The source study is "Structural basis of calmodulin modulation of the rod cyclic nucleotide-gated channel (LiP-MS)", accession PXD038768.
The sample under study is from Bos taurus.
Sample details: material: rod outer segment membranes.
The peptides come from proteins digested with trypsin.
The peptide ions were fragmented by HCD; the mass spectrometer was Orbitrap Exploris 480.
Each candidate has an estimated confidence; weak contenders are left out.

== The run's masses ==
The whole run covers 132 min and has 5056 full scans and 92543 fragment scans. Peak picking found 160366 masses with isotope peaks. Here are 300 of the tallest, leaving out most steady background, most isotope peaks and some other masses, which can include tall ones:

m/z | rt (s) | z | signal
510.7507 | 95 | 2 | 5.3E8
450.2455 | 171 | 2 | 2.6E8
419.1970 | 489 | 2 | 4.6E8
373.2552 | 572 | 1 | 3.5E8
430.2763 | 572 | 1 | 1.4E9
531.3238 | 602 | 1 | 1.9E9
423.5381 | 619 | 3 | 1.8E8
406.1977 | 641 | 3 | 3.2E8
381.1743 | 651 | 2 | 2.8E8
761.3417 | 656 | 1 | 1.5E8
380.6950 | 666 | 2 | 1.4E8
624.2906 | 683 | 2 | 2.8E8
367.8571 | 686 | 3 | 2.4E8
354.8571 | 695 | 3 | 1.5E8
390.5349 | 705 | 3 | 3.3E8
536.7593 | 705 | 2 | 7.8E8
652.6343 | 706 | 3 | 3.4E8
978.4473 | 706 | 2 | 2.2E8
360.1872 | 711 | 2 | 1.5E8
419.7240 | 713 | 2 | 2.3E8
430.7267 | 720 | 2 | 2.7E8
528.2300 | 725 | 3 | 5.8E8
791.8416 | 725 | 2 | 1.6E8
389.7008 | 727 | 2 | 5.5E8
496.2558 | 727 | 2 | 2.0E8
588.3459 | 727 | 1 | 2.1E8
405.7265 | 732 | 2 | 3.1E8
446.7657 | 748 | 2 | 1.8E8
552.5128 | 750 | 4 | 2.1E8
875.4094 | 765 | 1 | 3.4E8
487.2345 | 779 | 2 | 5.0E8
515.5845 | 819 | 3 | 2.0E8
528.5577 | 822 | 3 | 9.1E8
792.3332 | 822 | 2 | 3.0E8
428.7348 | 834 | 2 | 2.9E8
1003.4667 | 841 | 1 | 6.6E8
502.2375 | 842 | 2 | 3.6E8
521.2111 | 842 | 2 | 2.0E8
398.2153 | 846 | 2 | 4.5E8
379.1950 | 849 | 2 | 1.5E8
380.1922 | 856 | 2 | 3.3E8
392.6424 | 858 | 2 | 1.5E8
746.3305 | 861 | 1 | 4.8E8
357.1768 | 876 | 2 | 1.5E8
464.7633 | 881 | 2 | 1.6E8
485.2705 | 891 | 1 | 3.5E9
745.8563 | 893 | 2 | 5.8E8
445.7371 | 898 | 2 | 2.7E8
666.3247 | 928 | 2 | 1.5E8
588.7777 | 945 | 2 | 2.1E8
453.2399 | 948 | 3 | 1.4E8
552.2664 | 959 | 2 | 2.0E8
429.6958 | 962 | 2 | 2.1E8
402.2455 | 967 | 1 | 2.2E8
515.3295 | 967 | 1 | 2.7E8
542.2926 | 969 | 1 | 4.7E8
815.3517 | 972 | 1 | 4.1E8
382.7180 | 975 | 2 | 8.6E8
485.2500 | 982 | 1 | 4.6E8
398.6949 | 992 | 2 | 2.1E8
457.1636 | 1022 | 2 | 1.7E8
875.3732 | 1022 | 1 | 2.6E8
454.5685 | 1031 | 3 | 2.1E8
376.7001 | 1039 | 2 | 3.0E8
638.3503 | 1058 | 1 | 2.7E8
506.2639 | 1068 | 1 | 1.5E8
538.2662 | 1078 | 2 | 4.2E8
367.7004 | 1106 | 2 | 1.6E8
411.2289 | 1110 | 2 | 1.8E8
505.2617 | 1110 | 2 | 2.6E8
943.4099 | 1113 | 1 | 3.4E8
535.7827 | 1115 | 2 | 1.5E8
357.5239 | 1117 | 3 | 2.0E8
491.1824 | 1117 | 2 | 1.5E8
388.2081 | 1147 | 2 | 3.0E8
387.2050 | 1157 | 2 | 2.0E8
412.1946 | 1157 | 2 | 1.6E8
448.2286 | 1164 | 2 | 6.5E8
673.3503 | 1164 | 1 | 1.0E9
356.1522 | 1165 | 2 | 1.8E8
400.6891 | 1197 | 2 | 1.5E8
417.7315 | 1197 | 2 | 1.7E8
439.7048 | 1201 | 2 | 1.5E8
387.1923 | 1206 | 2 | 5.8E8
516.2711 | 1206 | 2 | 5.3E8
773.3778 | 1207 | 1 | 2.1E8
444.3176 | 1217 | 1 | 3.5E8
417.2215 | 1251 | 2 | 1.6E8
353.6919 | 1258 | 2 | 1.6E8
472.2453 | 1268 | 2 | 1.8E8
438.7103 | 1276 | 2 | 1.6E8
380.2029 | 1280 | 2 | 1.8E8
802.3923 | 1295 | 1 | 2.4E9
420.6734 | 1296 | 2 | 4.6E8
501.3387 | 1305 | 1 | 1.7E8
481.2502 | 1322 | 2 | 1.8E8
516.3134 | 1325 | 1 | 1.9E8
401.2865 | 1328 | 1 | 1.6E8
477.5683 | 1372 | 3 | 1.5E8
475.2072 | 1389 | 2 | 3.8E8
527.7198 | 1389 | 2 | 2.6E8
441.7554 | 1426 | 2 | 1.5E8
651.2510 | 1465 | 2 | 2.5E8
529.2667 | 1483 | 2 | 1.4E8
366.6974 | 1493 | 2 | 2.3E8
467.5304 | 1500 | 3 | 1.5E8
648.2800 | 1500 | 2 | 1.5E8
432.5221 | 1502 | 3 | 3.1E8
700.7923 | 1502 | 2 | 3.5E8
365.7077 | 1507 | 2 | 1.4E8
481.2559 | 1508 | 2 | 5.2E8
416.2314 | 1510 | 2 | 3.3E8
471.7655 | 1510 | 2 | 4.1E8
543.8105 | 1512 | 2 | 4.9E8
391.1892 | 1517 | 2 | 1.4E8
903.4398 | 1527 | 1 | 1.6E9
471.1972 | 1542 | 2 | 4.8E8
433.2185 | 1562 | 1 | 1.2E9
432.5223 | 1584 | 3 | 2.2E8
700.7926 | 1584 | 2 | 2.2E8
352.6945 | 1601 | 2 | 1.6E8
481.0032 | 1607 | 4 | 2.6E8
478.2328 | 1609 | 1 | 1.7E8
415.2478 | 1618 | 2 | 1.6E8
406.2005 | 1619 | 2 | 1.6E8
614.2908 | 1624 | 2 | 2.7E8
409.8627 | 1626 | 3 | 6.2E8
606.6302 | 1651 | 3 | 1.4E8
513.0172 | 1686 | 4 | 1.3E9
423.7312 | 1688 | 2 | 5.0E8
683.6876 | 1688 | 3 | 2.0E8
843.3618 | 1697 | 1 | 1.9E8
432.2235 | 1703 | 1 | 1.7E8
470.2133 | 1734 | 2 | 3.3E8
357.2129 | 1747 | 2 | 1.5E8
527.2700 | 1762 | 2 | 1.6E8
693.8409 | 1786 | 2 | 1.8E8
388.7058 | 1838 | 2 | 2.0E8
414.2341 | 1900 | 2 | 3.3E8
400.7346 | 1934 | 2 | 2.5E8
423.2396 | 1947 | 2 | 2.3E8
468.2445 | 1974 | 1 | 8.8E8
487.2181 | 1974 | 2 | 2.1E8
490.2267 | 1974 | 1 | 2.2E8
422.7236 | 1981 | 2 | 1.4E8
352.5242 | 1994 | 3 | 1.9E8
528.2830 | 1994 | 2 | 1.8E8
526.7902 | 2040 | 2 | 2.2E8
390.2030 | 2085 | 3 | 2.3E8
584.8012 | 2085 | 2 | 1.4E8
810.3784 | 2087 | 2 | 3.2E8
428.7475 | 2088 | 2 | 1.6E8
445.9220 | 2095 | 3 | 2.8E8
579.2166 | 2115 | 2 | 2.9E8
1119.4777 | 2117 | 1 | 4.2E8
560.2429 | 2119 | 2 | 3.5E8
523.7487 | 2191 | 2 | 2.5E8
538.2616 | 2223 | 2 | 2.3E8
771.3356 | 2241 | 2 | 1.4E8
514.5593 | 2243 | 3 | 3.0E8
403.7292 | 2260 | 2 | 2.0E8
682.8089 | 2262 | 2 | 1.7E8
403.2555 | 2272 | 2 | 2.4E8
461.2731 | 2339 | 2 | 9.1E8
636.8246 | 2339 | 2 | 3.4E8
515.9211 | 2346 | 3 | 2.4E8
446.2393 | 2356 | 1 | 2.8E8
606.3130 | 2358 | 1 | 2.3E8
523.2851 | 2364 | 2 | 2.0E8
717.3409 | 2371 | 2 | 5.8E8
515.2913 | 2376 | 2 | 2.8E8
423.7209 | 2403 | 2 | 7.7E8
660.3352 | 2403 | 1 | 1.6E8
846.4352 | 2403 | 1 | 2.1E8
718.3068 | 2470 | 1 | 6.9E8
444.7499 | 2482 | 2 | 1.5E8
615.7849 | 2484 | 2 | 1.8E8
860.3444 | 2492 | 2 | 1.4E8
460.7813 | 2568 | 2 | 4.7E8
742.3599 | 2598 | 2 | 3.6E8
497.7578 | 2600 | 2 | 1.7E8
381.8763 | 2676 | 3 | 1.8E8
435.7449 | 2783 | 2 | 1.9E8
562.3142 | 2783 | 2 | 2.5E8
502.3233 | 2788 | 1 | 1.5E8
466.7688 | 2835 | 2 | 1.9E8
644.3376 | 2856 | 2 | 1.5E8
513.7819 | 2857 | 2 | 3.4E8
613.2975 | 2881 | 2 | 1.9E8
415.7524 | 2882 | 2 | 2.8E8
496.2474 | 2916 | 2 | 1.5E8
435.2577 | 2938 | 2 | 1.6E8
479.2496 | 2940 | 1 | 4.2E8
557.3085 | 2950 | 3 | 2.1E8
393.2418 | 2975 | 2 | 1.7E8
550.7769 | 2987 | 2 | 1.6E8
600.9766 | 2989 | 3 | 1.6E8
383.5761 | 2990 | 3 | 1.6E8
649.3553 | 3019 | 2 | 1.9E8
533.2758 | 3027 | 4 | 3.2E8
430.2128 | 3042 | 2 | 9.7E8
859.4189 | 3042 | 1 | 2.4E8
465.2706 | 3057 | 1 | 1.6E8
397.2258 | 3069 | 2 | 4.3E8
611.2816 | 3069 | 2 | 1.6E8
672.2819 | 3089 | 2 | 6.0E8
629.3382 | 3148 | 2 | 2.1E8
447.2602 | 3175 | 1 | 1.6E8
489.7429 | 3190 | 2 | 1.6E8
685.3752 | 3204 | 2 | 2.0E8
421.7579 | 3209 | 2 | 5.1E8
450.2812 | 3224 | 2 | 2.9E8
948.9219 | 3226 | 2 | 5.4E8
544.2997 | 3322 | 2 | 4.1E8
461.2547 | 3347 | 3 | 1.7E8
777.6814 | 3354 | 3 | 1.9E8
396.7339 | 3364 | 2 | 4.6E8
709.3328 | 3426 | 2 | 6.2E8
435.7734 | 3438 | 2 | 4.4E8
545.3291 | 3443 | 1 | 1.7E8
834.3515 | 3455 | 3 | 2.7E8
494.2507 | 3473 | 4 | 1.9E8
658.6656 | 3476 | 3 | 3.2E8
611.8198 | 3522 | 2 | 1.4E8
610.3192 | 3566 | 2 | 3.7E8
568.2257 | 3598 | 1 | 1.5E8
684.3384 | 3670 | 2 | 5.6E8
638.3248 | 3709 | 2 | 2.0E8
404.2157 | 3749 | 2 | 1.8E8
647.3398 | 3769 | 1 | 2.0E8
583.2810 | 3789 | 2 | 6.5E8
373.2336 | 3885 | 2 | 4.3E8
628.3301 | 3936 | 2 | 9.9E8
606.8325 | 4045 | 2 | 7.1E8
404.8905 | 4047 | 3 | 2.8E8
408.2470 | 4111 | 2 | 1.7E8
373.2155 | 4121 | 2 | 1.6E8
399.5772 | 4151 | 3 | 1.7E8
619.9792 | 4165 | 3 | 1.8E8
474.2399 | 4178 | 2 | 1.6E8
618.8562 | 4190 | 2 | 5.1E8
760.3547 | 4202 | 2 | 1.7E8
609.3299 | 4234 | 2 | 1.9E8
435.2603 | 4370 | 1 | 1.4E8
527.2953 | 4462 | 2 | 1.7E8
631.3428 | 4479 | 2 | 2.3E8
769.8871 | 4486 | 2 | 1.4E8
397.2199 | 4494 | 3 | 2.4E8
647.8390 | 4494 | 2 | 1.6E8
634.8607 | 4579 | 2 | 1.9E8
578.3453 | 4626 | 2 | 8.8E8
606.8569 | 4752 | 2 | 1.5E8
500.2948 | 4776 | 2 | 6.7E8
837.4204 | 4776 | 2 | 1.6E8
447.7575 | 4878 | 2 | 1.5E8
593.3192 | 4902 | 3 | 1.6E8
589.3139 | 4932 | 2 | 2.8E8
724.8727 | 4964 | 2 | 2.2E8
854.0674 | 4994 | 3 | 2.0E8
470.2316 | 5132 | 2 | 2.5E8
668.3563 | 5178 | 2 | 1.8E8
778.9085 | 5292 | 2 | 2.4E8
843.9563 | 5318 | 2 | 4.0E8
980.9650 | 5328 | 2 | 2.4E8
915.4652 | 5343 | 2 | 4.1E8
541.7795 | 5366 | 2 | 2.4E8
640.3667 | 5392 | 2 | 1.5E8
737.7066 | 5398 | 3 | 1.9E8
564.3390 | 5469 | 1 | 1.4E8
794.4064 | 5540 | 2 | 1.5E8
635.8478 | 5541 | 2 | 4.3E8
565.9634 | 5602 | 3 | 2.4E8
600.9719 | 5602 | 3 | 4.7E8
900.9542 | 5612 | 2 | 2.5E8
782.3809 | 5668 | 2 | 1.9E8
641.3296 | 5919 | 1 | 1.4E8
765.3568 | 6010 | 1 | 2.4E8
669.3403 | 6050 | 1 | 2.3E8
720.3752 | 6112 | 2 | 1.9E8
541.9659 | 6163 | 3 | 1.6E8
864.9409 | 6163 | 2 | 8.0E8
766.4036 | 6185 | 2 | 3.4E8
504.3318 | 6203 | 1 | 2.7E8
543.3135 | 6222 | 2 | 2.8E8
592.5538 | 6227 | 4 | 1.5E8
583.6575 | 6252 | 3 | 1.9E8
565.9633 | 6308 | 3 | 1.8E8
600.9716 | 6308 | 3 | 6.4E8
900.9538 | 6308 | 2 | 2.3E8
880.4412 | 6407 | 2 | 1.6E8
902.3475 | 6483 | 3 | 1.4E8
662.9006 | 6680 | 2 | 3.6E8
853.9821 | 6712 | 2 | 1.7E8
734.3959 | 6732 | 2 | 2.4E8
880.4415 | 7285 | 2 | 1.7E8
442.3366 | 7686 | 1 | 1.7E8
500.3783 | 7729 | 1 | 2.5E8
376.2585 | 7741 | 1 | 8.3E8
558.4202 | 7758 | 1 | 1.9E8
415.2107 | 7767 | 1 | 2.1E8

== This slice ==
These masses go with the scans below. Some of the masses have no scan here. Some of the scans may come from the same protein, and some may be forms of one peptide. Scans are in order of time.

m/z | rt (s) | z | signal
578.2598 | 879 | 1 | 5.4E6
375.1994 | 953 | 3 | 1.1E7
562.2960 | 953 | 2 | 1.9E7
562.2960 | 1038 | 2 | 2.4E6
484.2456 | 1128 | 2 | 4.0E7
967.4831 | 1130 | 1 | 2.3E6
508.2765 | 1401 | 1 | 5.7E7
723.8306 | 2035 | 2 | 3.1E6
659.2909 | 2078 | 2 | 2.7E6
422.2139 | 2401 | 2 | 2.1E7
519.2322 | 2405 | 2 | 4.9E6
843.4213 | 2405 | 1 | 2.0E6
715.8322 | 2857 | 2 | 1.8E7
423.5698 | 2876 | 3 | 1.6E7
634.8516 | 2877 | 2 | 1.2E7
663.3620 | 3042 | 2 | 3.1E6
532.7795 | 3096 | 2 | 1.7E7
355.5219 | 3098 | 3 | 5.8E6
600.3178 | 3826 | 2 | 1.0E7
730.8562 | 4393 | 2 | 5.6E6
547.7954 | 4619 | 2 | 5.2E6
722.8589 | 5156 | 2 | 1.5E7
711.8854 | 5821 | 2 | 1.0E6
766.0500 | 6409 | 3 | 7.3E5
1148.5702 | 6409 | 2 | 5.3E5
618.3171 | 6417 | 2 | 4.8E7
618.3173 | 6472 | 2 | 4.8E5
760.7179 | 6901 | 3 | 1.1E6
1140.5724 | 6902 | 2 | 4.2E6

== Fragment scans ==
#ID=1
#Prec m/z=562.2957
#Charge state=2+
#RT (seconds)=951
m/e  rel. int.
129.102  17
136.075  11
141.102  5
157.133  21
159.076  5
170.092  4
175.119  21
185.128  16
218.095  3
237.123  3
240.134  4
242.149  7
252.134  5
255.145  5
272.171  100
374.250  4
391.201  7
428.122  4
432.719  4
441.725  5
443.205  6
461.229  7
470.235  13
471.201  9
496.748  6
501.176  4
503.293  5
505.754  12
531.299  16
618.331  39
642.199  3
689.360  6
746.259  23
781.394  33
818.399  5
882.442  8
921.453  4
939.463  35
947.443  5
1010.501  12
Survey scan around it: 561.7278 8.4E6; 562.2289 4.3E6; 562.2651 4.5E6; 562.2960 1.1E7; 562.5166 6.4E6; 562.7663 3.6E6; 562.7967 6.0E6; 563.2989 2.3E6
Peak identities: immonium Y (136.075); a2 (157.133); internal GT (159.076); y1 (175.119); b2 (185.128); b3 (242.149); y7++ (391.201); y8-H2O++ (432.719); y8++ (441.725); y9-H2O++ (461.229); y9++ (470.235); y10-H2O++ (496.748); y10++ (505.754); y5 (531.299); y6 (618.331); y7 (781.394); y8 (882.442); y9-H2O (921.453); y9 (939.463); y10 (1010.501)
Best candidate: LAGTYSGGNKR
Posterior probability: 0.99

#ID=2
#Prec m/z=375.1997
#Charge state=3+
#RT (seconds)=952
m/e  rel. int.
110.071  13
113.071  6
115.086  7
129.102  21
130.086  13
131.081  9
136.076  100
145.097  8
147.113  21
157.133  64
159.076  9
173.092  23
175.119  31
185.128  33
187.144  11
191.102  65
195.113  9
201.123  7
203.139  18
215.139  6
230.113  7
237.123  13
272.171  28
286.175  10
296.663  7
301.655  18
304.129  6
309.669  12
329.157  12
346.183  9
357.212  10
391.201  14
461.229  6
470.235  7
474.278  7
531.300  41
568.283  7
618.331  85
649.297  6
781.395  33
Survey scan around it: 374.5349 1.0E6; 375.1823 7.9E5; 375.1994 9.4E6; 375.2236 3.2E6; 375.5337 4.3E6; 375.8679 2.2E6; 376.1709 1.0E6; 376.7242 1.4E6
The same neutral mass as scan 1, at another charge and at about the same time. Shared peaks include scan 1's b2, y1, y5, y6, y7, y7++ and y9++.
Peak identities: internal GT-CO (131.081); immonium Y (136.076); a2 (157.133); internal GT (159.076); y1 (175.119); b2 (185.128); internal AGT (230.113); y6++ (309.669); y7++ (391.201); y9-H2O++ (461.229); y9++ (470.235); y4 (474.278); y5 (531.300); y6 (618.331); y7 (781.395)
Best candidate: LAGTYSGGNKR
Posterior probability: 0.99

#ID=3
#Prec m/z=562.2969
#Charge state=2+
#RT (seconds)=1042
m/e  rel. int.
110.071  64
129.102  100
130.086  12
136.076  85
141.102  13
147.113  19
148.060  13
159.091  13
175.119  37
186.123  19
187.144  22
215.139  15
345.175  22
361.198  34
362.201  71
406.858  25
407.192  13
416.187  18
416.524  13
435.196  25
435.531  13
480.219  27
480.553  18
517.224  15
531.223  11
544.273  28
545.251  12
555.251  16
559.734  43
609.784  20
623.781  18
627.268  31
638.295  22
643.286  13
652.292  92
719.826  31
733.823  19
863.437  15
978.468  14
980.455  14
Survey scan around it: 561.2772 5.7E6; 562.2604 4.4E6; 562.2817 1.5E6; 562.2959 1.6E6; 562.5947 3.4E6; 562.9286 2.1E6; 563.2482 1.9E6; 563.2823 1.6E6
Peak identities: y1-H2O (129.102); y1-NH3 (130.086); immonium Y (136.076); y1 (147.113); b9 (863.437)
Best candidate: RLAGTYSGGNK
Posterior probability: 0.60

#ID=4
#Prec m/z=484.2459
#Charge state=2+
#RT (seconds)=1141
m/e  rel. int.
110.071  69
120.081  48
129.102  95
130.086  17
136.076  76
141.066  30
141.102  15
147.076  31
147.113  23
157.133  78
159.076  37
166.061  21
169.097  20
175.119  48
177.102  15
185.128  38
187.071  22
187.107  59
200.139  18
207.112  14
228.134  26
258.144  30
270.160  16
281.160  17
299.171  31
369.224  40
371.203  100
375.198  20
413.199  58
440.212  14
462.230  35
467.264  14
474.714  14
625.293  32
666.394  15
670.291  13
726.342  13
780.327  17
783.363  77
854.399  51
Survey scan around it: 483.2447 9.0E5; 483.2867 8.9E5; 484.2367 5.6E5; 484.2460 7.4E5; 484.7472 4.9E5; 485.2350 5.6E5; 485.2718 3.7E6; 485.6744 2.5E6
Compared with scan 1, this peptide measures about 156.10 Da lighter. Recurring here: that scan's b2. Moved by the same mass: that scan's y5 to 375.198 (y4 here), y6 to 462.230 (y5 here), y7 to 625.293 (y6 here), y8 to 726.342 (y7 here), y9 to 783.363 (y8 here).
Peak identities: y1-H2O (129.102); y1-NH3 (130.086); immonium Y (136.076); y1 (147.113); a2 (157.133); b2 (185.128); y4 (375.198); y5 (462.230); y6 (625.293); y7 (726.342); y8 (783.363); y9 (854.399)
Best candidate: LAGTYSGGNK
Posterior probability: 0.99

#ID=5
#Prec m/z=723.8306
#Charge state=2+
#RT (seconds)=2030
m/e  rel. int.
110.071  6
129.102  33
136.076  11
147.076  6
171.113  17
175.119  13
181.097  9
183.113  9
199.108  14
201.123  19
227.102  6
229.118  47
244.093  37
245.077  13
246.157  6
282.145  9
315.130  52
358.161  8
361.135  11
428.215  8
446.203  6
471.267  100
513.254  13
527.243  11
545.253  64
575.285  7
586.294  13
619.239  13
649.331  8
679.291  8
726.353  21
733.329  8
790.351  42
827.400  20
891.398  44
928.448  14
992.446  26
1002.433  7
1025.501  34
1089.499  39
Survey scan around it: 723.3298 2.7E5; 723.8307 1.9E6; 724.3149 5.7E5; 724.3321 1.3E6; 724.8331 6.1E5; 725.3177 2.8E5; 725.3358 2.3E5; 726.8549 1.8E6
Peak identities: internal PT-CO (171.113); y1 (175.119); internal PT-H2O (181.097); internal PT (199.108); a2 (201.123); internal EP (227.102); b2 (229.118); internal DE (245.077); y2 (246.157); b3 (358.161); y8++ (446.203); y4 (471.267); y10-CH4SO++ (513.254); y10++ (545.253); y5 (586.294); internal PTTGM(+15.99)D (619.239); y7-CH4SO (726.353); y6 (733.329); y7 (790.351); y8-CH4SO (827.400); y8 (891.398); y9-CH4SO (928.448); y9 (992.446); y10-CH4SO (1025.501); y10 (1089.499)
Best candidate: LDEPTTGM(+15.99)DPQAR
Posterior probability: 0.99

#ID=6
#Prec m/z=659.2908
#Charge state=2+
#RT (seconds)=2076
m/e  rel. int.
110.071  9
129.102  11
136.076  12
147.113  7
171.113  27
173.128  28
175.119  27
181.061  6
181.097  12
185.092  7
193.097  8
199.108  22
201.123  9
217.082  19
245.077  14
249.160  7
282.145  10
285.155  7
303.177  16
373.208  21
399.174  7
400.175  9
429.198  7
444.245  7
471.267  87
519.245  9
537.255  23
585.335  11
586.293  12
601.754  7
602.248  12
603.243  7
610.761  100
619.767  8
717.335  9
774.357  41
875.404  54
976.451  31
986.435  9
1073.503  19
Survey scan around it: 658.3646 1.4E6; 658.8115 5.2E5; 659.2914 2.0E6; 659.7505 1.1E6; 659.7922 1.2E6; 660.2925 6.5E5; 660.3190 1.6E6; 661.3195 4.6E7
Against scan 5, this peptide measures about 129.08 Da lighter. The peaks in common include scan 5's y1, y4 and y5.
Peak identities: internal PT-CO (171.113); y1 (175.119); internal PT-H2O (181.097); internal PT (199.108); a2 (217.082); b2 (245.077); y8-H2O++ (429.198); y4 (471.267); y10++ (537.255); y5 (586.293); internal PTTGMD (603.243); y6 (717.335); y7 (774.357); y8 (875.404); y9 (976.451); y10 (1073.503)
Best candidate: DEPTTGMDPQAR
Posterior probability: 0.99

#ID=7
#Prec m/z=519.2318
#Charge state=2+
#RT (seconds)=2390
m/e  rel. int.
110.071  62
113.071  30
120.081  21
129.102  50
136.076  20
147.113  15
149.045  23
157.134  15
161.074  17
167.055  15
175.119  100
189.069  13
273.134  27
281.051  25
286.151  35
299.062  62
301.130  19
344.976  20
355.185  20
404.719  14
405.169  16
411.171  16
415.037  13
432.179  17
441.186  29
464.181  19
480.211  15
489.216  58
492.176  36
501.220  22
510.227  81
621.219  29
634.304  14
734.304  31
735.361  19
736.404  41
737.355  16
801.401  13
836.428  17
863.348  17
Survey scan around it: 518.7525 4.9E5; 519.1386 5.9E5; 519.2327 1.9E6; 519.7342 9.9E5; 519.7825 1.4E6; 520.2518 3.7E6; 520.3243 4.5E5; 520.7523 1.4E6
Peak identities: a2 (129.102); y1 (175.119); y2-H2O (286.151); y7-H2O++ (432.179); y7++ (441.186); a5 (464.181); b5 (492.176); prec-H2O++ (510.227); b6 (621.219); b7 (734.304); b8 (863.348)
Best candidate: GVPAEEIER with a calcium ion in place of two protons (+37.947 Da); the site is not settled
Posterior probability: 0.90

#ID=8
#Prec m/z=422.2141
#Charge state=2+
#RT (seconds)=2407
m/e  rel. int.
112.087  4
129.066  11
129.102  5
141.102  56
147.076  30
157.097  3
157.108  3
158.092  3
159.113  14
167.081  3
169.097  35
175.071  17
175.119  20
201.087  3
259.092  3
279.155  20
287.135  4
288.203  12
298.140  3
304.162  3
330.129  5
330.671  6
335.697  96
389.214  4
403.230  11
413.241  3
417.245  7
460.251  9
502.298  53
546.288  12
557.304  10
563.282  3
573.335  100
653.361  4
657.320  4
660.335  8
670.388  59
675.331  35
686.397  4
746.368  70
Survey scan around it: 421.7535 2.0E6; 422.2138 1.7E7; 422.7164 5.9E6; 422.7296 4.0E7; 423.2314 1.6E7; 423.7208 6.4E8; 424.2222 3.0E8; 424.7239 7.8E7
Peak identities: immonium R-NH3 (112.087); a2 (141.102); y1-H2O (157.108); y1-NH3 (158.092); b2 (169.097); y1 (175.119); y2-NH3 (287.135); b3 (298.140); y2 (304.162); internal AEE (330.129); y3 (417.245); y4 (546.288); y5-H2O (657.320); y5 (675.331); y6 (746.368)
Best candidate: PAEEIER
Posterior probability: 0.99

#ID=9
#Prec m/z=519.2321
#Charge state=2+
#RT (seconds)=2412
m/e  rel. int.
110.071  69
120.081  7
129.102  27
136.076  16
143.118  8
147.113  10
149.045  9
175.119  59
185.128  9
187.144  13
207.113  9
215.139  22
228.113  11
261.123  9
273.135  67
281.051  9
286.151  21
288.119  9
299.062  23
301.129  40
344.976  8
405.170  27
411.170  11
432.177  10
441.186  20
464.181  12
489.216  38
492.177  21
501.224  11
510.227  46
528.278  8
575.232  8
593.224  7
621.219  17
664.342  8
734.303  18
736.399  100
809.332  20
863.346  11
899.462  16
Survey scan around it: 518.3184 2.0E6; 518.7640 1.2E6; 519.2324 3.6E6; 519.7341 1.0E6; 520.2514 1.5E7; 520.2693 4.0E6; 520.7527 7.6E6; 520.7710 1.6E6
The same precursor as scan 7 and at about the same time. The peaks in common include scan 7's b5, b6, b7, b8, y1 and y7++.
Peak identities: a2 (129.102); y1 (175.119); y2-H2O (286.151); y7++ (441.186); a5 (464.181); b5 (492.177); prec-H2O++ (510.227); y4-H2O (528.278); a6 (593.224); b6 (621.219); b7 (734.303); b8 (863.346)
Best candidate: GVPAEEIER + a calcium ion in place of two protons (+37.947 Da) (site open)
Posterior probability: 0.90

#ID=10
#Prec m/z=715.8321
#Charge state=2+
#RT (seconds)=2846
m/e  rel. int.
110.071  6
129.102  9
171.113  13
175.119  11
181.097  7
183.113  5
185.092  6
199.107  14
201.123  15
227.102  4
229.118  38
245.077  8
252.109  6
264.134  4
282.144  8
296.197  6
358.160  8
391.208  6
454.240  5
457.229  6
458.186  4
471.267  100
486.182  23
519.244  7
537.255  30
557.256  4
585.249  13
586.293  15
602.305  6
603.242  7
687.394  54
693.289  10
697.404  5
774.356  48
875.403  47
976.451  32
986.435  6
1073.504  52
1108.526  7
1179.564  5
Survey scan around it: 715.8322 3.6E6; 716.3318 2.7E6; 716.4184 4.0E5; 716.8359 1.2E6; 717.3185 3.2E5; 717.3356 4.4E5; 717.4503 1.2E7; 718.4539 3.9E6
Relative to scan 5, this peptide measures about 16.00 Da lighter. Recurring here: scan 5's b2, b3, y1, y4 and y5. Moved by the same mass, divided by the ion's charge: scan 5's y7 to 774.356, y8 to 875.403, y9 to 976.451, y10 to 1073.504, y10++ to 537.255.
Peak identities: internal PT-CO (171.113); y1 (175.119); internal PT-H2O (181.097); internal PT (199.107); a2 (201.123); internal EP (227.102); b2 (229.118); internal DE (245.077); b3 (358.160); y4-NH3 (454.240); y4 (471.267); y10++ (537.255); y5 (586.293); internal PTTGMD (603.242); y7 (774.356); y8 (875.403); y9 (976.451); y10 (1073.504)
Best candidate: LDEPTTGMDPQAR
Posterior probability: 0.99

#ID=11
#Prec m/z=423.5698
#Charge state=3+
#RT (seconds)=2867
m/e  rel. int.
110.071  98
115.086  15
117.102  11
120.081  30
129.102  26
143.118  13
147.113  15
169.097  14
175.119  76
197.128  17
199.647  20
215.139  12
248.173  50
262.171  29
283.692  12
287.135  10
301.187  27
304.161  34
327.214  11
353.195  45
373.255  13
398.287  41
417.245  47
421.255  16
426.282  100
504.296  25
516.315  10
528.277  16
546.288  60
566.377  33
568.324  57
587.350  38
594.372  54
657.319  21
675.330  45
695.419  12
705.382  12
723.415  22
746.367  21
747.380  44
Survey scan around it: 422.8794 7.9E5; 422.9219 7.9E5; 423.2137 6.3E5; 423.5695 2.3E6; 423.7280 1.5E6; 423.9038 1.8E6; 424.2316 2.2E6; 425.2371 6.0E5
Relative to scan 8, the neutral mass is about 425.27 Da heavier. The peaks in common include that scan's y1, y2, y3, y4, y5 and y6. Shifted by that mass: that scan's b2 to 594.372 (b6 here), b3 to 723.415 (b7 here).
Peak identities: internal PA (169.097); y1 (175.119); internal VP (197.128); b5++ (262.171); y2-NH3 (287.135); y2 (304.161); b3 (327.214); a4 (398.287); y3 (417.245); b4 (426.282); y4-H2O (528.277); y4 (546.288); a6 (566.377); b6 (594.372); y5-H2O (657.319); y5 (675.330); a7 (695.419); b7 (723.415); y6 (746.367)
Best candidate: LRGVPAEEIER
Posterior probability: 0.99

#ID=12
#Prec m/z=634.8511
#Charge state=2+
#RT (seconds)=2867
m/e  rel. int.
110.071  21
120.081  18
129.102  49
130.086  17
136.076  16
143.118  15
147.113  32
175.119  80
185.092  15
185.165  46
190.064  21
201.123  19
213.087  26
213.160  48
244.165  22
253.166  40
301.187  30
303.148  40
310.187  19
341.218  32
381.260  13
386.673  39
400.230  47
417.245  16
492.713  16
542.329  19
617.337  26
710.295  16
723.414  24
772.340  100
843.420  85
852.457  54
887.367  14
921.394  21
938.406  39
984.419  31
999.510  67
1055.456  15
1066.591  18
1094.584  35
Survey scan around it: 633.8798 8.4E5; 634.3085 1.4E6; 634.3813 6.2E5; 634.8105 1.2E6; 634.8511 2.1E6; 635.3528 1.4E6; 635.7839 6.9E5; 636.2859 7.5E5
Same neutral mass as scan 11, at another charge and at about the same time. The peaks in common include that scan's b7, y1 and y3.
Peak identities: y1 (175.119); b2-NH3 (253.166); b3-NH3 (310.187); y3 (417.245); b7 (723.414); y7 (843.420); b8 (852.457); y9 (999.510); a10 (1066.591); b10 (1094.584)
Best candidate: LRGVPAEEIER
Posterior probability: 0.99

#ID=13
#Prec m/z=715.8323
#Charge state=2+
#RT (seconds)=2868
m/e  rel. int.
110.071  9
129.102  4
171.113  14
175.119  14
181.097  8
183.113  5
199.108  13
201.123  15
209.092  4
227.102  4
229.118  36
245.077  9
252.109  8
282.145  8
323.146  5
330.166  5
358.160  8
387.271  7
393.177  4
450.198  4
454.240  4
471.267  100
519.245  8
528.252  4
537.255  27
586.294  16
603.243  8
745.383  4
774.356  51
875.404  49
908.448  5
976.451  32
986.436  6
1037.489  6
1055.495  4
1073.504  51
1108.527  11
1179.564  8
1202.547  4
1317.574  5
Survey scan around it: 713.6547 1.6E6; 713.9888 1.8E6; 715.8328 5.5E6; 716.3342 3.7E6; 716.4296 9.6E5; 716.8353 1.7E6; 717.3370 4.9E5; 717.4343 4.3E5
The same precursor as scan 10 and at about the same time. Recurring here: scan 10's y1, y4, y5, y7, y8, y9, y10 and y10++.
Peak identities: internal PT-CO (171.113); y1 (175.119); internal PT-H2O (181.097); internal PT (199.108); a2 (201.123); internal EP-H2O (209.092); internal EP (227.102); b2 (229.118); internal DE (245.077); a3 (330.166); b3 (358.160); y4-NH3 (454.240); y4 (471.267); y10-H2O++ (528.252); y10++ (537.255); y5 (586.294); internal PTTGMD (603.243); y7 (774.356); y8 (875.404); y9 (976.451); y10-H2O (1055.495); y10 (1073.504); y11 (1202.547); y12 (1317.574)
Best candidate: LDEPTTGMDPQAR
Posterior probability: 0.99

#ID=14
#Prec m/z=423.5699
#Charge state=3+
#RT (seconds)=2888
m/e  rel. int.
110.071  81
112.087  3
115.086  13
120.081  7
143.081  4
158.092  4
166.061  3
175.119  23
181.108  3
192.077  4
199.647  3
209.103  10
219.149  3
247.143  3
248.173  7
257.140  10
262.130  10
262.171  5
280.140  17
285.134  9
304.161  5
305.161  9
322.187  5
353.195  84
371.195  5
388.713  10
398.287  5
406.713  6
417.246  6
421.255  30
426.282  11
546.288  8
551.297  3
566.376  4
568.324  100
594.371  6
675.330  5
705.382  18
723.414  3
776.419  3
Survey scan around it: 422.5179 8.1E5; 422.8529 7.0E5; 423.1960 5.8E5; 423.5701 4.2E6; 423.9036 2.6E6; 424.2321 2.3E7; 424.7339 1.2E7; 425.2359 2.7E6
The same neutral mass as scan 12, at another charge and at about the same time. Shared peaks include scan 12's b7, y1 and y3.
Peak identities: immonium R-NH3 (112.087); y1-NH3 (158.092); y1 (175.119); b5++ (262.171); y2 (304.161); a4 (398.287); y3 (417.246); b4 (426.282); y4 (546.288); a6 (566.376); b6 (594.371); y5 (675.330); b7 (723.414)
Best candidate: LRGVPAEEIER
Posterior probability: 0.90
Probable second peptide in the scan: AAHFVFR (2+, m/z 424.23): b2 (143.081); b3 (280.140); y2 (322.187); y3 (421.255); y4 (568.324); y5 (705.382); y6 (776.419)

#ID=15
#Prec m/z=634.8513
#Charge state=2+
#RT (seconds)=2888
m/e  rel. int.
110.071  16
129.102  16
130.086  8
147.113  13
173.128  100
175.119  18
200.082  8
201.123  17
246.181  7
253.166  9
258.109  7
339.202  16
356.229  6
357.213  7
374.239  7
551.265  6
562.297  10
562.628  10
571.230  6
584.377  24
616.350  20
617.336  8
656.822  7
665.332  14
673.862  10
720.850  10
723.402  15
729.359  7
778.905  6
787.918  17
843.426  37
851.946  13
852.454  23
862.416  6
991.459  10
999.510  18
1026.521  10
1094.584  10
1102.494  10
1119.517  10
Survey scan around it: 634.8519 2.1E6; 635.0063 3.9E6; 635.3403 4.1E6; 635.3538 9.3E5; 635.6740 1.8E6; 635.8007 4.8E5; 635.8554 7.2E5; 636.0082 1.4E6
Same precursor as scan 12 and at about the same time. Recurring here: scan 12's b8, b10, y1, y7 and y9.
Peak identities: y1 (175.119); b2-NH3 (253.166); y7 (843.426); b8 (852.454); y9 (999.510); b10 (1094.584)
Best candidate: LRGVPAEEIER
Posterior probability: 0.99

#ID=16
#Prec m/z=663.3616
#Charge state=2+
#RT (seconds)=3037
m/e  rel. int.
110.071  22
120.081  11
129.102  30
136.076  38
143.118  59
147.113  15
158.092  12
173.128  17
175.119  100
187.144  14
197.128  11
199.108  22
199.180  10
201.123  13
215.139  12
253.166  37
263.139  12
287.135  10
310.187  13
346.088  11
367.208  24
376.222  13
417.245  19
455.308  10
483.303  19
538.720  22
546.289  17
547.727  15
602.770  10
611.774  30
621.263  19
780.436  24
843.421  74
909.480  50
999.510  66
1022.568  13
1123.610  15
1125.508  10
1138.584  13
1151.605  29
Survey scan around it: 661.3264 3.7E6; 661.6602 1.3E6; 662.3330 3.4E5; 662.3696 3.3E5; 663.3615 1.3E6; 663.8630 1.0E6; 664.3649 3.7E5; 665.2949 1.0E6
Against scan 15, the neutral mass is about 57.02 Da heavier. Shared peaks include that scan's y1, y7 and y9. Shifted by that mass: scan 15's b8 to 909.480, b10 to 1151.605.
Peak identities: a1 (143.118); y1-NH3 (158.092); y1 (175.119); internal VP (197.128); y2-NH3 (287.135); b2-NH3 (310.187); b3-NH3 (367.208); y3 (417.245); a4 (455.308); b4 (483.303); y4 (546.289); b7 (780.436); y7 (843.421); b8 (909.480); y9 (999.510); b9 (1022.568); a10 (1123.610); y10-NH3 (1138.584); b10 (1151.605)
Best candidate: (+57.02)-LRGVPAEEIER
Posterior probability: 0.70

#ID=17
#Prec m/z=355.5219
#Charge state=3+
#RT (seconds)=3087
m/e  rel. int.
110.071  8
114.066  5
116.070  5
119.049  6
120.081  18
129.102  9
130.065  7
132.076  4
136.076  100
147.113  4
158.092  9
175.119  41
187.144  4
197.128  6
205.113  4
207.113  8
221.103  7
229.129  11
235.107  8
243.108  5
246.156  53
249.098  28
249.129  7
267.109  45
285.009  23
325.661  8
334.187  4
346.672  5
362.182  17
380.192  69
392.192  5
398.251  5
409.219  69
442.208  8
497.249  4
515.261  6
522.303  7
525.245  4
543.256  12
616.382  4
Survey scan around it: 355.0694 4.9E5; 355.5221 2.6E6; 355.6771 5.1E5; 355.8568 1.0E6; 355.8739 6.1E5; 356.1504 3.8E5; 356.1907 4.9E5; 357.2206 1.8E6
Peak identities: immonium H (110.071); immonium Y (136.076); y1-NH3 (158.092); y1 (175.119); y3++ (205.113); internal YA-CO (207.113); y2-NH3 (229.129); internal YA (235.107); y2 (246.156); b2-H2O (249.098); b2 (267.109); b3-H2O (362.182); b3 (380.192); y3-NH3 (392.192); y3 (409.219); a4 (515.261); y4 (522.303); b4-H2O (525.245); b4 (543.256)
Best candidate: EHLYLYAR
Posterior probability: 0.99

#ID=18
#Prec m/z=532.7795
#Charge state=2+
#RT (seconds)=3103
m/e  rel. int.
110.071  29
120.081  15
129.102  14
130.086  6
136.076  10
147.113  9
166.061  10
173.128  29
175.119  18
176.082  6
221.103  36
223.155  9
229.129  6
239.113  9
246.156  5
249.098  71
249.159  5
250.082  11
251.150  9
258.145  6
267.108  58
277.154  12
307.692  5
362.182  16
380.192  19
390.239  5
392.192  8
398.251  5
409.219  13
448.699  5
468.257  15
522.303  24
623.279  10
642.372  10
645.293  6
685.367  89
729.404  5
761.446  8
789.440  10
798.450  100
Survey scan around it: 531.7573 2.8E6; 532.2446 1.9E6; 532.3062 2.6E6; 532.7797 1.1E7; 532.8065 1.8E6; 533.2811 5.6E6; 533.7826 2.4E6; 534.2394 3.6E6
The same neutral mass as scan 17, at another charge and at about the same time. Recurring here: scan 17's b2, b3, y1, y2, y3 and y4.
Peak identities: immonium H (110.071); immonium Y (136.076); y1 (175.119); internal HL-CO (223.155); y2-NH3 (229.129); a2 (239.113); y2 (246.156); b2-H2O (249.098); internal LY-CO (249.159); internal HL (251.150); b2 (267.108); internal LY (277.154); b3-H2O (362.182); b3 (380.192); internal LYL (390.239); y3-NH3 (392.192); y3 (409.219); y7++ (468.257); y4 (522.303); y5 (685.367); y6 (798.450)
Best candidate: EHLYLYAR
Posterior probability: 0.99

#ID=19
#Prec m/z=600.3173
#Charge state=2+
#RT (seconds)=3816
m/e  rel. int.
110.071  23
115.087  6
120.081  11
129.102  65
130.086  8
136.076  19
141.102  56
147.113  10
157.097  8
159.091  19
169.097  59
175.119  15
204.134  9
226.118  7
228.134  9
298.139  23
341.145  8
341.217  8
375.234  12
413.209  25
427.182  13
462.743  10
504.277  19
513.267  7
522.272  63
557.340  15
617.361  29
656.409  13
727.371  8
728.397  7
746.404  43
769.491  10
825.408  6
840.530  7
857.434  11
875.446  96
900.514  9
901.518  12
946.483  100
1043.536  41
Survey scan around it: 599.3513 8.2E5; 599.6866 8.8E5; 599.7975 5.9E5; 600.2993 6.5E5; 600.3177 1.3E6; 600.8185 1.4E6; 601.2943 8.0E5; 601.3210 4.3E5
Peak identities: a2 (129.102); internal PA-CO (141.102); b2 (157.097); internal PA (169.097); internal PAE (298.139); y3 (375.234); internal PAEE (427.182); y4 (504.277); y9-H2O++ (513.267); y9++ (522.272); y5 (617.361); y6-H2O (728.397); y6 (746.404); y7-H2O (857.434); y7 (875.446); y8 (946.483); y9 (1043.536)
Best candidate: GVPAEEIERVT
Posterior probability: 0.99

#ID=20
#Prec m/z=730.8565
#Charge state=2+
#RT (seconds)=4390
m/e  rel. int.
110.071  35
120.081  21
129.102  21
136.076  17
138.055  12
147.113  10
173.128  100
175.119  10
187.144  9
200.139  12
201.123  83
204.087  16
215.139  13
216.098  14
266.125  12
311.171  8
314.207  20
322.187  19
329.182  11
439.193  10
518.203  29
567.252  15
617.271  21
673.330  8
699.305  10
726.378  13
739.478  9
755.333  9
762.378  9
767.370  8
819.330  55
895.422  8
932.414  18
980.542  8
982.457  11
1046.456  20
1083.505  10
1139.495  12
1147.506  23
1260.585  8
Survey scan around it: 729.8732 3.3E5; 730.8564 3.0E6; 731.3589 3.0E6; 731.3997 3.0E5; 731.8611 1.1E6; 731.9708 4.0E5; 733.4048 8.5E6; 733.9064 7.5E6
Peak identities: immonium H (110.071); a2 (173.128); internal LT-CO (187.144); b2 (201.123); internal LT (215.139); internal TN (216.098); internal HQ (266.125); internal LTN-H2O (311.171); b3 (314.207); internal LTN (329.182); internal SDVH (439.193); y4 (518.203); y5 (617.271); y7-CH4SO (755.333); y7 (819.330); y8 (932.414); y9-CH4SO (982.457); y9 (1046.456); y10-CH4SO (1083.505); y10 (1147.506); y11 (1260.585)
Best candidate: SILTNISDVHQSM(+15.99)
Posterior probability: 0.98

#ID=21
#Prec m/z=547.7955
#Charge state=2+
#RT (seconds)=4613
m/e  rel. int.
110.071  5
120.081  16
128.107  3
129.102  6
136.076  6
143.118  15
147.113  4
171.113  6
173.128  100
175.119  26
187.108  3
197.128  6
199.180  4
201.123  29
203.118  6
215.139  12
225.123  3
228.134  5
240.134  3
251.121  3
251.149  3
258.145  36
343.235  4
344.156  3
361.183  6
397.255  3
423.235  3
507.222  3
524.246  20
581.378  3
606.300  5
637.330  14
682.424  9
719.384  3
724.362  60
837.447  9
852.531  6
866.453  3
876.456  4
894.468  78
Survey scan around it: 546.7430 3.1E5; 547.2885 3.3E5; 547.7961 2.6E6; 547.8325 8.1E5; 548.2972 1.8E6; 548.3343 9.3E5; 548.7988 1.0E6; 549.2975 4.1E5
Peak identities: immonium Y (136.076); internal LG-CO (143.118); internal LG (171.113); a2 (173.128); y1 (175.119); b2 (201.123); b3-H2O (240.134); b3 (258.145); y3-NH3 (344.156); y3 (361.183); y4-NH3 (507.222); y4 (524.246); y5 (637.330); y6 (724.362); y7 (837.447); y8-H2O (876.456); y8 (894.468)
Best candidate: SLGLSLYADR
Posterior probability: 0.99

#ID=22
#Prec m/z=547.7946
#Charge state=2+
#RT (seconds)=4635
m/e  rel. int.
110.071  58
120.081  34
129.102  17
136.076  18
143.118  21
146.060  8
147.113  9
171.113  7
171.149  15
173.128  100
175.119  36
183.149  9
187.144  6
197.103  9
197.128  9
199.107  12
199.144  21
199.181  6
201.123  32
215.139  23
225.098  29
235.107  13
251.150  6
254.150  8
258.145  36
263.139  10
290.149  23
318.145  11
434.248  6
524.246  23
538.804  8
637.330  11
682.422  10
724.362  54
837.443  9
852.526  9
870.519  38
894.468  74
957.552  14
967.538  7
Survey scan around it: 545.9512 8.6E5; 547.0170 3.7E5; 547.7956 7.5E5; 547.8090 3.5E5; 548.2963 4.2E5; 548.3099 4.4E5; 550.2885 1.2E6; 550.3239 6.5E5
Same precursor as scan 21 and at about the same time. The peaks in common include scan 21's b2, b3, y1, y4, y5, y6, y7 and y8.
Peak identities: immonium Y (136.076); internal LG-CO (143.118); internal LG (171.113); a2 (173.128); y1 (175.119); b2 (201.123); internal YA (235.107); b3 (258.145); y2 (290.149); y4 (524.246); y5 (637.330); y6 (724.362); y7 (837.443); y8 (894.468)
Best candidate: SLGLSLYADR
Posterior probability: 0.99

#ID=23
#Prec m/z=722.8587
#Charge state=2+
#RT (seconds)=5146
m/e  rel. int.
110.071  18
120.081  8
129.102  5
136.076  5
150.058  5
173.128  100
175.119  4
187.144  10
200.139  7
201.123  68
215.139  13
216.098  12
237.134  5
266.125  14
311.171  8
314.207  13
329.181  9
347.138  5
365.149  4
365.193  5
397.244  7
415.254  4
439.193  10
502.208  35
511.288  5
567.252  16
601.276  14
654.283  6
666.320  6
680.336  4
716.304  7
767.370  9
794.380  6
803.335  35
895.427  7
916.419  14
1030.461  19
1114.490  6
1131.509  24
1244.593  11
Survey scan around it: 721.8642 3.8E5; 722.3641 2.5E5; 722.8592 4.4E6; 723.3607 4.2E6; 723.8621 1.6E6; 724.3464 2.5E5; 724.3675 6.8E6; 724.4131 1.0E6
Relative to scan 20, this peptide measures about 16.00 Da lighter. Shared peaks include scan 20's b2 and b3. Shifted by that mass: that scan's y4 to 502.208, y5 to 601.276, y7 to 803.335, y8 to 916.419, y9 to 1030.461.
Peak identities: immonium H (110.071); y1 (150.058); a2 (173.128); internal LT-CO (187.144); b2 (201.123); internal LT (215.139); internal TN (216.098); internal VH (237.134); internal HQ (266.125); internal LTN-H2O (311.171); b3 (314.207); internal LTN (329.181); y3-H2O (347.138); y3 (365.149); internal VHQ (365.193); b4-H2O (397.244); b4 (415.254); internal SDVH (439.193); y4 (502.208); b5-H2O (511.288); y5 (601.276); y6 (716.304); y7 (803.335); y8 (916.419); y9 (1030.461); y10-NH3 (1114.490); y10 (1131.509); y11 (1244.593)
Best candidate: SILTNISDVHQSM
Posterior probability: 0.99

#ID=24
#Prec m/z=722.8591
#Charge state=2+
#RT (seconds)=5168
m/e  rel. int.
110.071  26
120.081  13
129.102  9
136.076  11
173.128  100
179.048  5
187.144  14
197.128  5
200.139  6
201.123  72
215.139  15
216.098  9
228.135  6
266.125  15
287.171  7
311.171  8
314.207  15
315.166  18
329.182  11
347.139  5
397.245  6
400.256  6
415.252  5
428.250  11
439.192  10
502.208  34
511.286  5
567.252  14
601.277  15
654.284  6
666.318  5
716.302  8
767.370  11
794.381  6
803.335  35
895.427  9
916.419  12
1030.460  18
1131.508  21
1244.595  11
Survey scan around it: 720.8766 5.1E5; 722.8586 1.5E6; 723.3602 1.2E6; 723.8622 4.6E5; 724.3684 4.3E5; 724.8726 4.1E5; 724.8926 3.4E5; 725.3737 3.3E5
Same precursor as scan 23 and at about the same time. The peaks in common include scan 23's y4, y5, y6, y7, y8, y9, y10 and y11.
Peak identities: immonium H (110.071); a2 (173.128); internal LT-CO (187.144); internal LT-H2O (197.128); internal NI-CO (200.139); b2 (201.123); internal LT (215.139); internal TN (216.098); internal NI (228.135); internal HQ (266.125); internal LTN-H2O (311.171); b3 (314.207); internal NIS (315.166); internal LTN (329.182); y3-H2O (347.139); b4-H2O (397.245); b4 (415.252); internal SDVH (439.192); y4 (502.208); b5-H2O (511.286); y5 (601.277); y6 (716.302); y7 (803.335); y8 (916.419); y9 (1030.460); y10 (1131.508); y11 (1244.595)
Best candidate: SILTNISDVHQSM
Posterior probability: 0.99

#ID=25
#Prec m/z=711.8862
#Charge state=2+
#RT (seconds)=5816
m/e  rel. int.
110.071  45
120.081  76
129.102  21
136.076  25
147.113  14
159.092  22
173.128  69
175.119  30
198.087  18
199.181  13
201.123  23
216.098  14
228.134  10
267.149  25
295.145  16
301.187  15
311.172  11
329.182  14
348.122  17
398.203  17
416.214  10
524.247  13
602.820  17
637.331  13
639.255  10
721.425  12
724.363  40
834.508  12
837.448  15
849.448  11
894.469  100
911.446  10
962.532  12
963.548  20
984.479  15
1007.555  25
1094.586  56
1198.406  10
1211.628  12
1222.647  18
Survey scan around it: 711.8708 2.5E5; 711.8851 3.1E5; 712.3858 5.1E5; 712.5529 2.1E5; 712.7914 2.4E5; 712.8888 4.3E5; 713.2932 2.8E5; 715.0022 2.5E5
Against scan 21, the neutral mass is about 328.18 Da heavier. The peaks in common include that scan's b2, y1, y4, y5, y6, y7 and y8.
Peak identities: immonium Y (136.076); a2 (173.128); y1 (175.119); internal QS-H2O (198.087); b2 (201.123); internal QS (216.098); a3 (301.187); b3-H2O (311.172); b3 (329.182); b4-H2O (398.203); b4 (416.214); y4 (524.247); y11-H2O++ (602.820); y5 (637.331); y6 (724.363); y7 (837.448); y8 (894.469); y9 (1007.555); y10 (1094.586); y11 (1222.647)
Best candidate: SIQSLGLSLYADR
Posterior probability: 0.99

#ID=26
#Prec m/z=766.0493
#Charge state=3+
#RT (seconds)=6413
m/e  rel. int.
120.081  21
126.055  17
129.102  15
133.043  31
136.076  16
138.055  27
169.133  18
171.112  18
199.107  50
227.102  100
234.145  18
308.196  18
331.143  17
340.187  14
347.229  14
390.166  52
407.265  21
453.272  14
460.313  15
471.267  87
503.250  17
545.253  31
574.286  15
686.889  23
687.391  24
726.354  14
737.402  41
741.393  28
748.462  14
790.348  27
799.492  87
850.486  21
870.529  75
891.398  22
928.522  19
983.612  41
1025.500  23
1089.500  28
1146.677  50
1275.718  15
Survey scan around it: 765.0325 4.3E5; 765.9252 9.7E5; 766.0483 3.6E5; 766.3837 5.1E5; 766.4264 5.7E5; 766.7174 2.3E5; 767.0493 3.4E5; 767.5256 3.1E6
Against scan 5, this peptide measures about 849.48 Da heavier. Recurring here: scan 5's y4, y7, y8, y10 and y10++.
Peak identities: immonium C(cam) (133.043); b2 (171.112); internal PPL (308.196); b3 (331.143); internal PPLV (407.265); y4 (471.267); y10++ (545.253); y7-CH4SO (726.354); b7 (737.402); y7 (790.348); b8 (850.486); y8 (891.398); y10-CH4SO (1025.500); y10 (1089.500)
Best candidate: IGC(+57.02)PPLVLLDEPTTGM(+15.99)DPQAR
Posterior probability: 0.90

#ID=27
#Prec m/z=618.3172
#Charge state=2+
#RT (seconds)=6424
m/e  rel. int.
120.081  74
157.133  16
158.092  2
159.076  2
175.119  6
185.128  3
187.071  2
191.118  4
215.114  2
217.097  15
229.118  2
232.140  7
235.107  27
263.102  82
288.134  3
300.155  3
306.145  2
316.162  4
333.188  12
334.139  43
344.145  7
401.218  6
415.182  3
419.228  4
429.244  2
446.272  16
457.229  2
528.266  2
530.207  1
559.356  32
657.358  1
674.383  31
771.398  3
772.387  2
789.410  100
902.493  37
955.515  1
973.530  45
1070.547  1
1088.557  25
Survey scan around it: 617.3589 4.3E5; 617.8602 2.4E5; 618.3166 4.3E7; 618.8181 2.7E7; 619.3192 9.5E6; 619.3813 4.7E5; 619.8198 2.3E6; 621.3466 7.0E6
Peak identities: immonium F (120.081); internal AI-CO (157.133); y1-NH3 (158.092); internal TG (159.076); y1 (175.119); internal AI (185.128); internal DA (187.071); y2-NH3 (215.114); internal ID (229.118); y2 (232.140); a2 (235.107); b2 (263.102); internal DAI (300.155); a3 (306.145); y3-NH3 (316.162); y3 (333.188); b3 (334.139); internal IDD (344.145); internal DAID (415.182); y4-NH3 (429.244); y4 (446.272); internal IDDL (457.229); y5 (559.356); y6-NH3 (657.358); y6 (674.383); y7-H2O (771.398); y7-NH3 (772.387); y7 (789.410); y8 (902.493); y9-H2O (955.515); y9 (973.530); y10-H2O (1070.547); y10 (1088.557)
Best candidate: FDAIDDLLTGR
Posterior probability: 0.99

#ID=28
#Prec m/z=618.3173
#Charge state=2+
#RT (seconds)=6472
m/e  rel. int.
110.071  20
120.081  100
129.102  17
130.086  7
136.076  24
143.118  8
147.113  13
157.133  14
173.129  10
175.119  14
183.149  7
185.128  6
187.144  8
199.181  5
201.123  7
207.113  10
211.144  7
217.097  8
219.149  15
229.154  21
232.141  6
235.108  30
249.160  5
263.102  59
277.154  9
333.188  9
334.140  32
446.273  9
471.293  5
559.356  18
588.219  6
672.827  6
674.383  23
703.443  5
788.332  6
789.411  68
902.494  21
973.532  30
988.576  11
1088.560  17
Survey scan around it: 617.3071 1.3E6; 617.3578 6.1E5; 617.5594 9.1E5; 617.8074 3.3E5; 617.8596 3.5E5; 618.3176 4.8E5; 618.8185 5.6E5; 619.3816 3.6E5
Same precursor as scan 27. Recurring here: that scan's y3, y4, y5, y6, y7, y8, y9 and y10.
Peak identities: immonium F (120.081); internal AI-CO (157.133); y1 (175.119); internal AI (185.128); y2 (232.141); a2 (235.108); b2 (263.102); y3 (333.188); b3 (334.140); y4 (446.273); y5 (559.356); y6 (674.383); y7 (789.411); y8 (902.494); y9 (973.532); y10 (1088.560)
Best candidate: FDAIDDLLTGR
Posterior probability: 0.99

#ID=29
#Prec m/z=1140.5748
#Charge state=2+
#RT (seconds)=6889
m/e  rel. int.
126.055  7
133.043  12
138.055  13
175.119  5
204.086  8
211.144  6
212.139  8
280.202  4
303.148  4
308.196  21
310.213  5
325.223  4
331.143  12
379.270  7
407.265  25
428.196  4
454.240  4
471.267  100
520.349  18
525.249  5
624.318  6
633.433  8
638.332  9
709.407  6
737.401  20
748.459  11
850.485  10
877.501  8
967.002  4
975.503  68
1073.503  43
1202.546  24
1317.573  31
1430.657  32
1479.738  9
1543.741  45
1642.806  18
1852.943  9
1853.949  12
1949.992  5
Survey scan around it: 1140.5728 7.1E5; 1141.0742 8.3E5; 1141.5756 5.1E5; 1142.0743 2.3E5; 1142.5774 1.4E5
Against scan 26, this peptide measures about 15.99 Da lighter. Recurring here: that scan's b3, b7, b8 and y4. Moved by the same mass: scan 26's y10 to 1073.503.
Peak identities: immonium C(cam) (133.043); y1 (175.119); internal PL (211.144); a3 (303.148); internal PPL (308.196); internal PLV (310.213); b3 (331.143); internal PPLV (407.265); b4 (428.196); y4-NH3 (454.240); y4 (471.267); internal PPLVL (520.349); b5 (525.249); internal PPLVLL (633.433); b6 (638.332); a7 (709.407); b7 (737.401); b8 (850.485); y18++ (975.503); y10 (1073.503); y11 (1202.546); y12 (1317.573); y13 (1430.657); y14 (1543.741); y15 (1642.806); y17 (1852.943); y17 M+1 (1853.949); y18 (1949.992)
Best candidate: IGC(+57.02)PPLVLLDEPTTGMDPQAR
Posterior probability: 0.99

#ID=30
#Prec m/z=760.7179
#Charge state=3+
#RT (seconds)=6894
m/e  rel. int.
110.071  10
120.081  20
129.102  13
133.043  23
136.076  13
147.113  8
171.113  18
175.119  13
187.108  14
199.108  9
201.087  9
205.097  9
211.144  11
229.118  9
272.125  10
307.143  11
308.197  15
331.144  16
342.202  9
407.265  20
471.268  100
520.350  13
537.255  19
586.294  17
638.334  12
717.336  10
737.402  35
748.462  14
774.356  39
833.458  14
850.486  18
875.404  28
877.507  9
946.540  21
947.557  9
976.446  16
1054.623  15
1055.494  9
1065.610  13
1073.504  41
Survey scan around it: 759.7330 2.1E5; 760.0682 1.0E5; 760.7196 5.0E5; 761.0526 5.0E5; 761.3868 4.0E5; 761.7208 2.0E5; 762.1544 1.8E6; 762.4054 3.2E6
The same neutral mass as scan 29, in a different charge state and at about the same time. The peaks in common include scan 29's b3, b6, b7, b8, y1, y4 and y10.
Peak identities: immonium C(cam) (133.043); b2 (171.113); y1 (175.119); internal PT (199.108); internal PL (211.144); internal LD (229.118); internal PPL (308.197); b3 (331.144); internal LLD (342.202); internal PPLV (407.265); y4 (471.268); internal PPLVL (520.350); y10++ (537.255); y5 (586.294); b6 (638.334); y6 (717.336); b7 (737.402); y7 (774.356); b8 (850.486); y8 (875.404); y9 (976.446); y10-H2O (1055.494); y10 (1073.504)
Best candidate: IGC(+57.02)PPLVLLDEPTTGMDPQAR
Posterior probability: 0.99

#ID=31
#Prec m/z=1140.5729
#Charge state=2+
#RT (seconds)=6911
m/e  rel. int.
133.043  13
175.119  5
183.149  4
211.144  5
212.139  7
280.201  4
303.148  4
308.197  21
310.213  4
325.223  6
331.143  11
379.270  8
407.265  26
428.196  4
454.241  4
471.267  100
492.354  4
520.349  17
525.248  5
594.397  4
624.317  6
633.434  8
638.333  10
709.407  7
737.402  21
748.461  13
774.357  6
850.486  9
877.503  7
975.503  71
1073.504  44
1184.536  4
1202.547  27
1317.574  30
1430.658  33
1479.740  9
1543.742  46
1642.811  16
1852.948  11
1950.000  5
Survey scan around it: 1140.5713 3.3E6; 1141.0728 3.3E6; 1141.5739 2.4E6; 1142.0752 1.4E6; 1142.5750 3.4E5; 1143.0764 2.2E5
Same neutral mass as scan 30, in a different charge state and at about the same time. Shared peaks include that scan's b3, b6, b7, b8, y1, y4, y7 and y10.
Peak identities: immonium C(cam) (133.043); y1 (175.119); internal PL-CO (183.149); internal PL (211.144); a3 (303.148); internal PPL (308.197); internal PLV (310.213); b3 (331.143); internal PPLV (407.265); b4 (428.196); y4-NH3 (454.241); y4 (471.267); internal PPLVL (520.349); b5 (525.248); internal PPLVLL (633.434); b6 (638.333); a7 (709.407); b7 (737.402); y7 (774.357); b8 (850.486); y18++ (975.503); y10 (1073.504); y11-H2O (1184.536); y11 (1202.547); y12 (1317.574); y13 (1430.658); y14 (1543.742); y15 (1642.811); y17 (1852.948); y18 (1950.000)
Best candidate: IGC(+57.02)PPLVLLDEPTTGMDPQAR
Posterior probability: 0.99

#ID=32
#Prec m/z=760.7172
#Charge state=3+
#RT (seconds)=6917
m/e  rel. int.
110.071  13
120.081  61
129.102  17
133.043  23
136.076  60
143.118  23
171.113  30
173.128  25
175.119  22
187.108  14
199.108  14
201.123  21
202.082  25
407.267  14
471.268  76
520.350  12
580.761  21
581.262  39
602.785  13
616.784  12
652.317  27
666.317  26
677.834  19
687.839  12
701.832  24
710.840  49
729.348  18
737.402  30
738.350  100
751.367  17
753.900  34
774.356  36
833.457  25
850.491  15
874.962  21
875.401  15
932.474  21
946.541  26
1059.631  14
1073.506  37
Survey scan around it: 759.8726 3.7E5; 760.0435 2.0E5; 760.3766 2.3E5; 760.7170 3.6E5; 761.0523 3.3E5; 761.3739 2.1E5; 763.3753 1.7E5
The same neutral mass as scan 31, in a different charge state and at about the same time. The peaks in common include that scan's b7, b8, y1, y4, y7 and y10.
Peak identities: immonium C(cam) (133.043); a2 (143.118); b2 (171.113); y1 (175.119); internal PPLV (407.267); y4 (471.268); internal PPLVL (520.350); b7 (737.402); y7 (774.356); b8 (850.491); y8 (875.401); y10 (1073.506)
Best candidate: IGC(+57.02)PPLVLLDEPTTGMDPQAR
Posterior probability: 0.90

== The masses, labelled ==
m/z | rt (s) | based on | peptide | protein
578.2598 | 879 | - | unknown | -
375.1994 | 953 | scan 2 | LAGTYSGGNKR | ABCA4
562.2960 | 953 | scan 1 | LAGTYSGGNKR | ABCA4
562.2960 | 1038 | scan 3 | RLAGTYSGGNK (uncertain) | ABCA4, if the peptide is right
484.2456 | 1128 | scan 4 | LAGTYSGGNK | ABCA4
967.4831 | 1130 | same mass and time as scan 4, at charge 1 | LAGTYSGGNK | ABCA4
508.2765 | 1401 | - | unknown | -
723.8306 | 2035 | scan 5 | LDEPTTGM(+15.99)DPQAR | ABCA4
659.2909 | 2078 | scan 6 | DEPTTGMDPQAR | ABCA4
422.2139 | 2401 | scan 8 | PAEEIER | ABCA4
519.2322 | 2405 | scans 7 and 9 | GVPAEEIER + a calcium ion in place of two protons (+37.947 Da) (site open) | ABCA4
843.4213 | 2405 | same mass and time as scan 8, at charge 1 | PAEEIER | ABCA4
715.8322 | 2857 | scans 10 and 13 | LDEPTTGMDPQAR | ABCA4
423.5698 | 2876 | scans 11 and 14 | LRGVPAEEIER | ABCA4
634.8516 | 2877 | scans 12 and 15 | LRGVPAEEIER | ABCA4
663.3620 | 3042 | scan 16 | (+57.02)-LRGVPAEEIER (uncertain) | ABCA4, if the peptide is right
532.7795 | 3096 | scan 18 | EHLYLYAR | ABCA4
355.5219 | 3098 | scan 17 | EHLYLYAR | ABCA4
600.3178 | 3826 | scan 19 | GVPAEEIERVT | ABCA4
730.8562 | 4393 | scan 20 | SILTNISDVHQSM(+15.99) | ABCA4
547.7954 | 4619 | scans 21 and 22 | SLGLSLYADR | ABCA4
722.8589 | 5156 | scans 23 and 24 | SILTNISDVHQSM | ABCA4
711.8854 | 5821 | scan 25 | SIQSLGLSLYADR | ABCA4
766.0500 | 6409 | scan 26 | IGC(+57.02)PPLVLLDEPTTGM(+15.99)DPQAR | ABCA4
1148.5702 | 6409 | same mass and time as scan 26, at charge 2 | IGC(+57.02)PPLVLLDEPTTGM(+15.99)DPQAR | ABCA4
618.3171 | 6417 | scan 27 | FDAIDDLLTGR | ABCA4
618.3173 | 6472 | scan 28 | FDAIDDLLTGR | ABCA4
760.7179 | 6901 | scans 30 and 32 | IGC(+57.02)PPLVLLDEPTTGMDPQAR | ABCA4
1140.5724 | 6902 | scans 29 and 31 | IGC(+57.02)PPLVLLDEPTTGMDPQAR | ABCA4

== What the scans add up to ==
- Scans 1, 2, 4, 5, 6, 7, 8, 9, 10, 11, 12, 13, 14, 15, 17, 18, 19, 20, 21, 22, 23, 24, 25, 26, 27, 28, 29, 30, 31 and 32: 14 peptides of Retinal-specific phospholipid-transporting ATPase ABCA4 (ABCA4, F1MWM0). These scans cover residues 2000-2012, 2018-2049, 2052-2075 and 2084-2104 of its 2281 residues. Scans 3 and 16 may belong here too.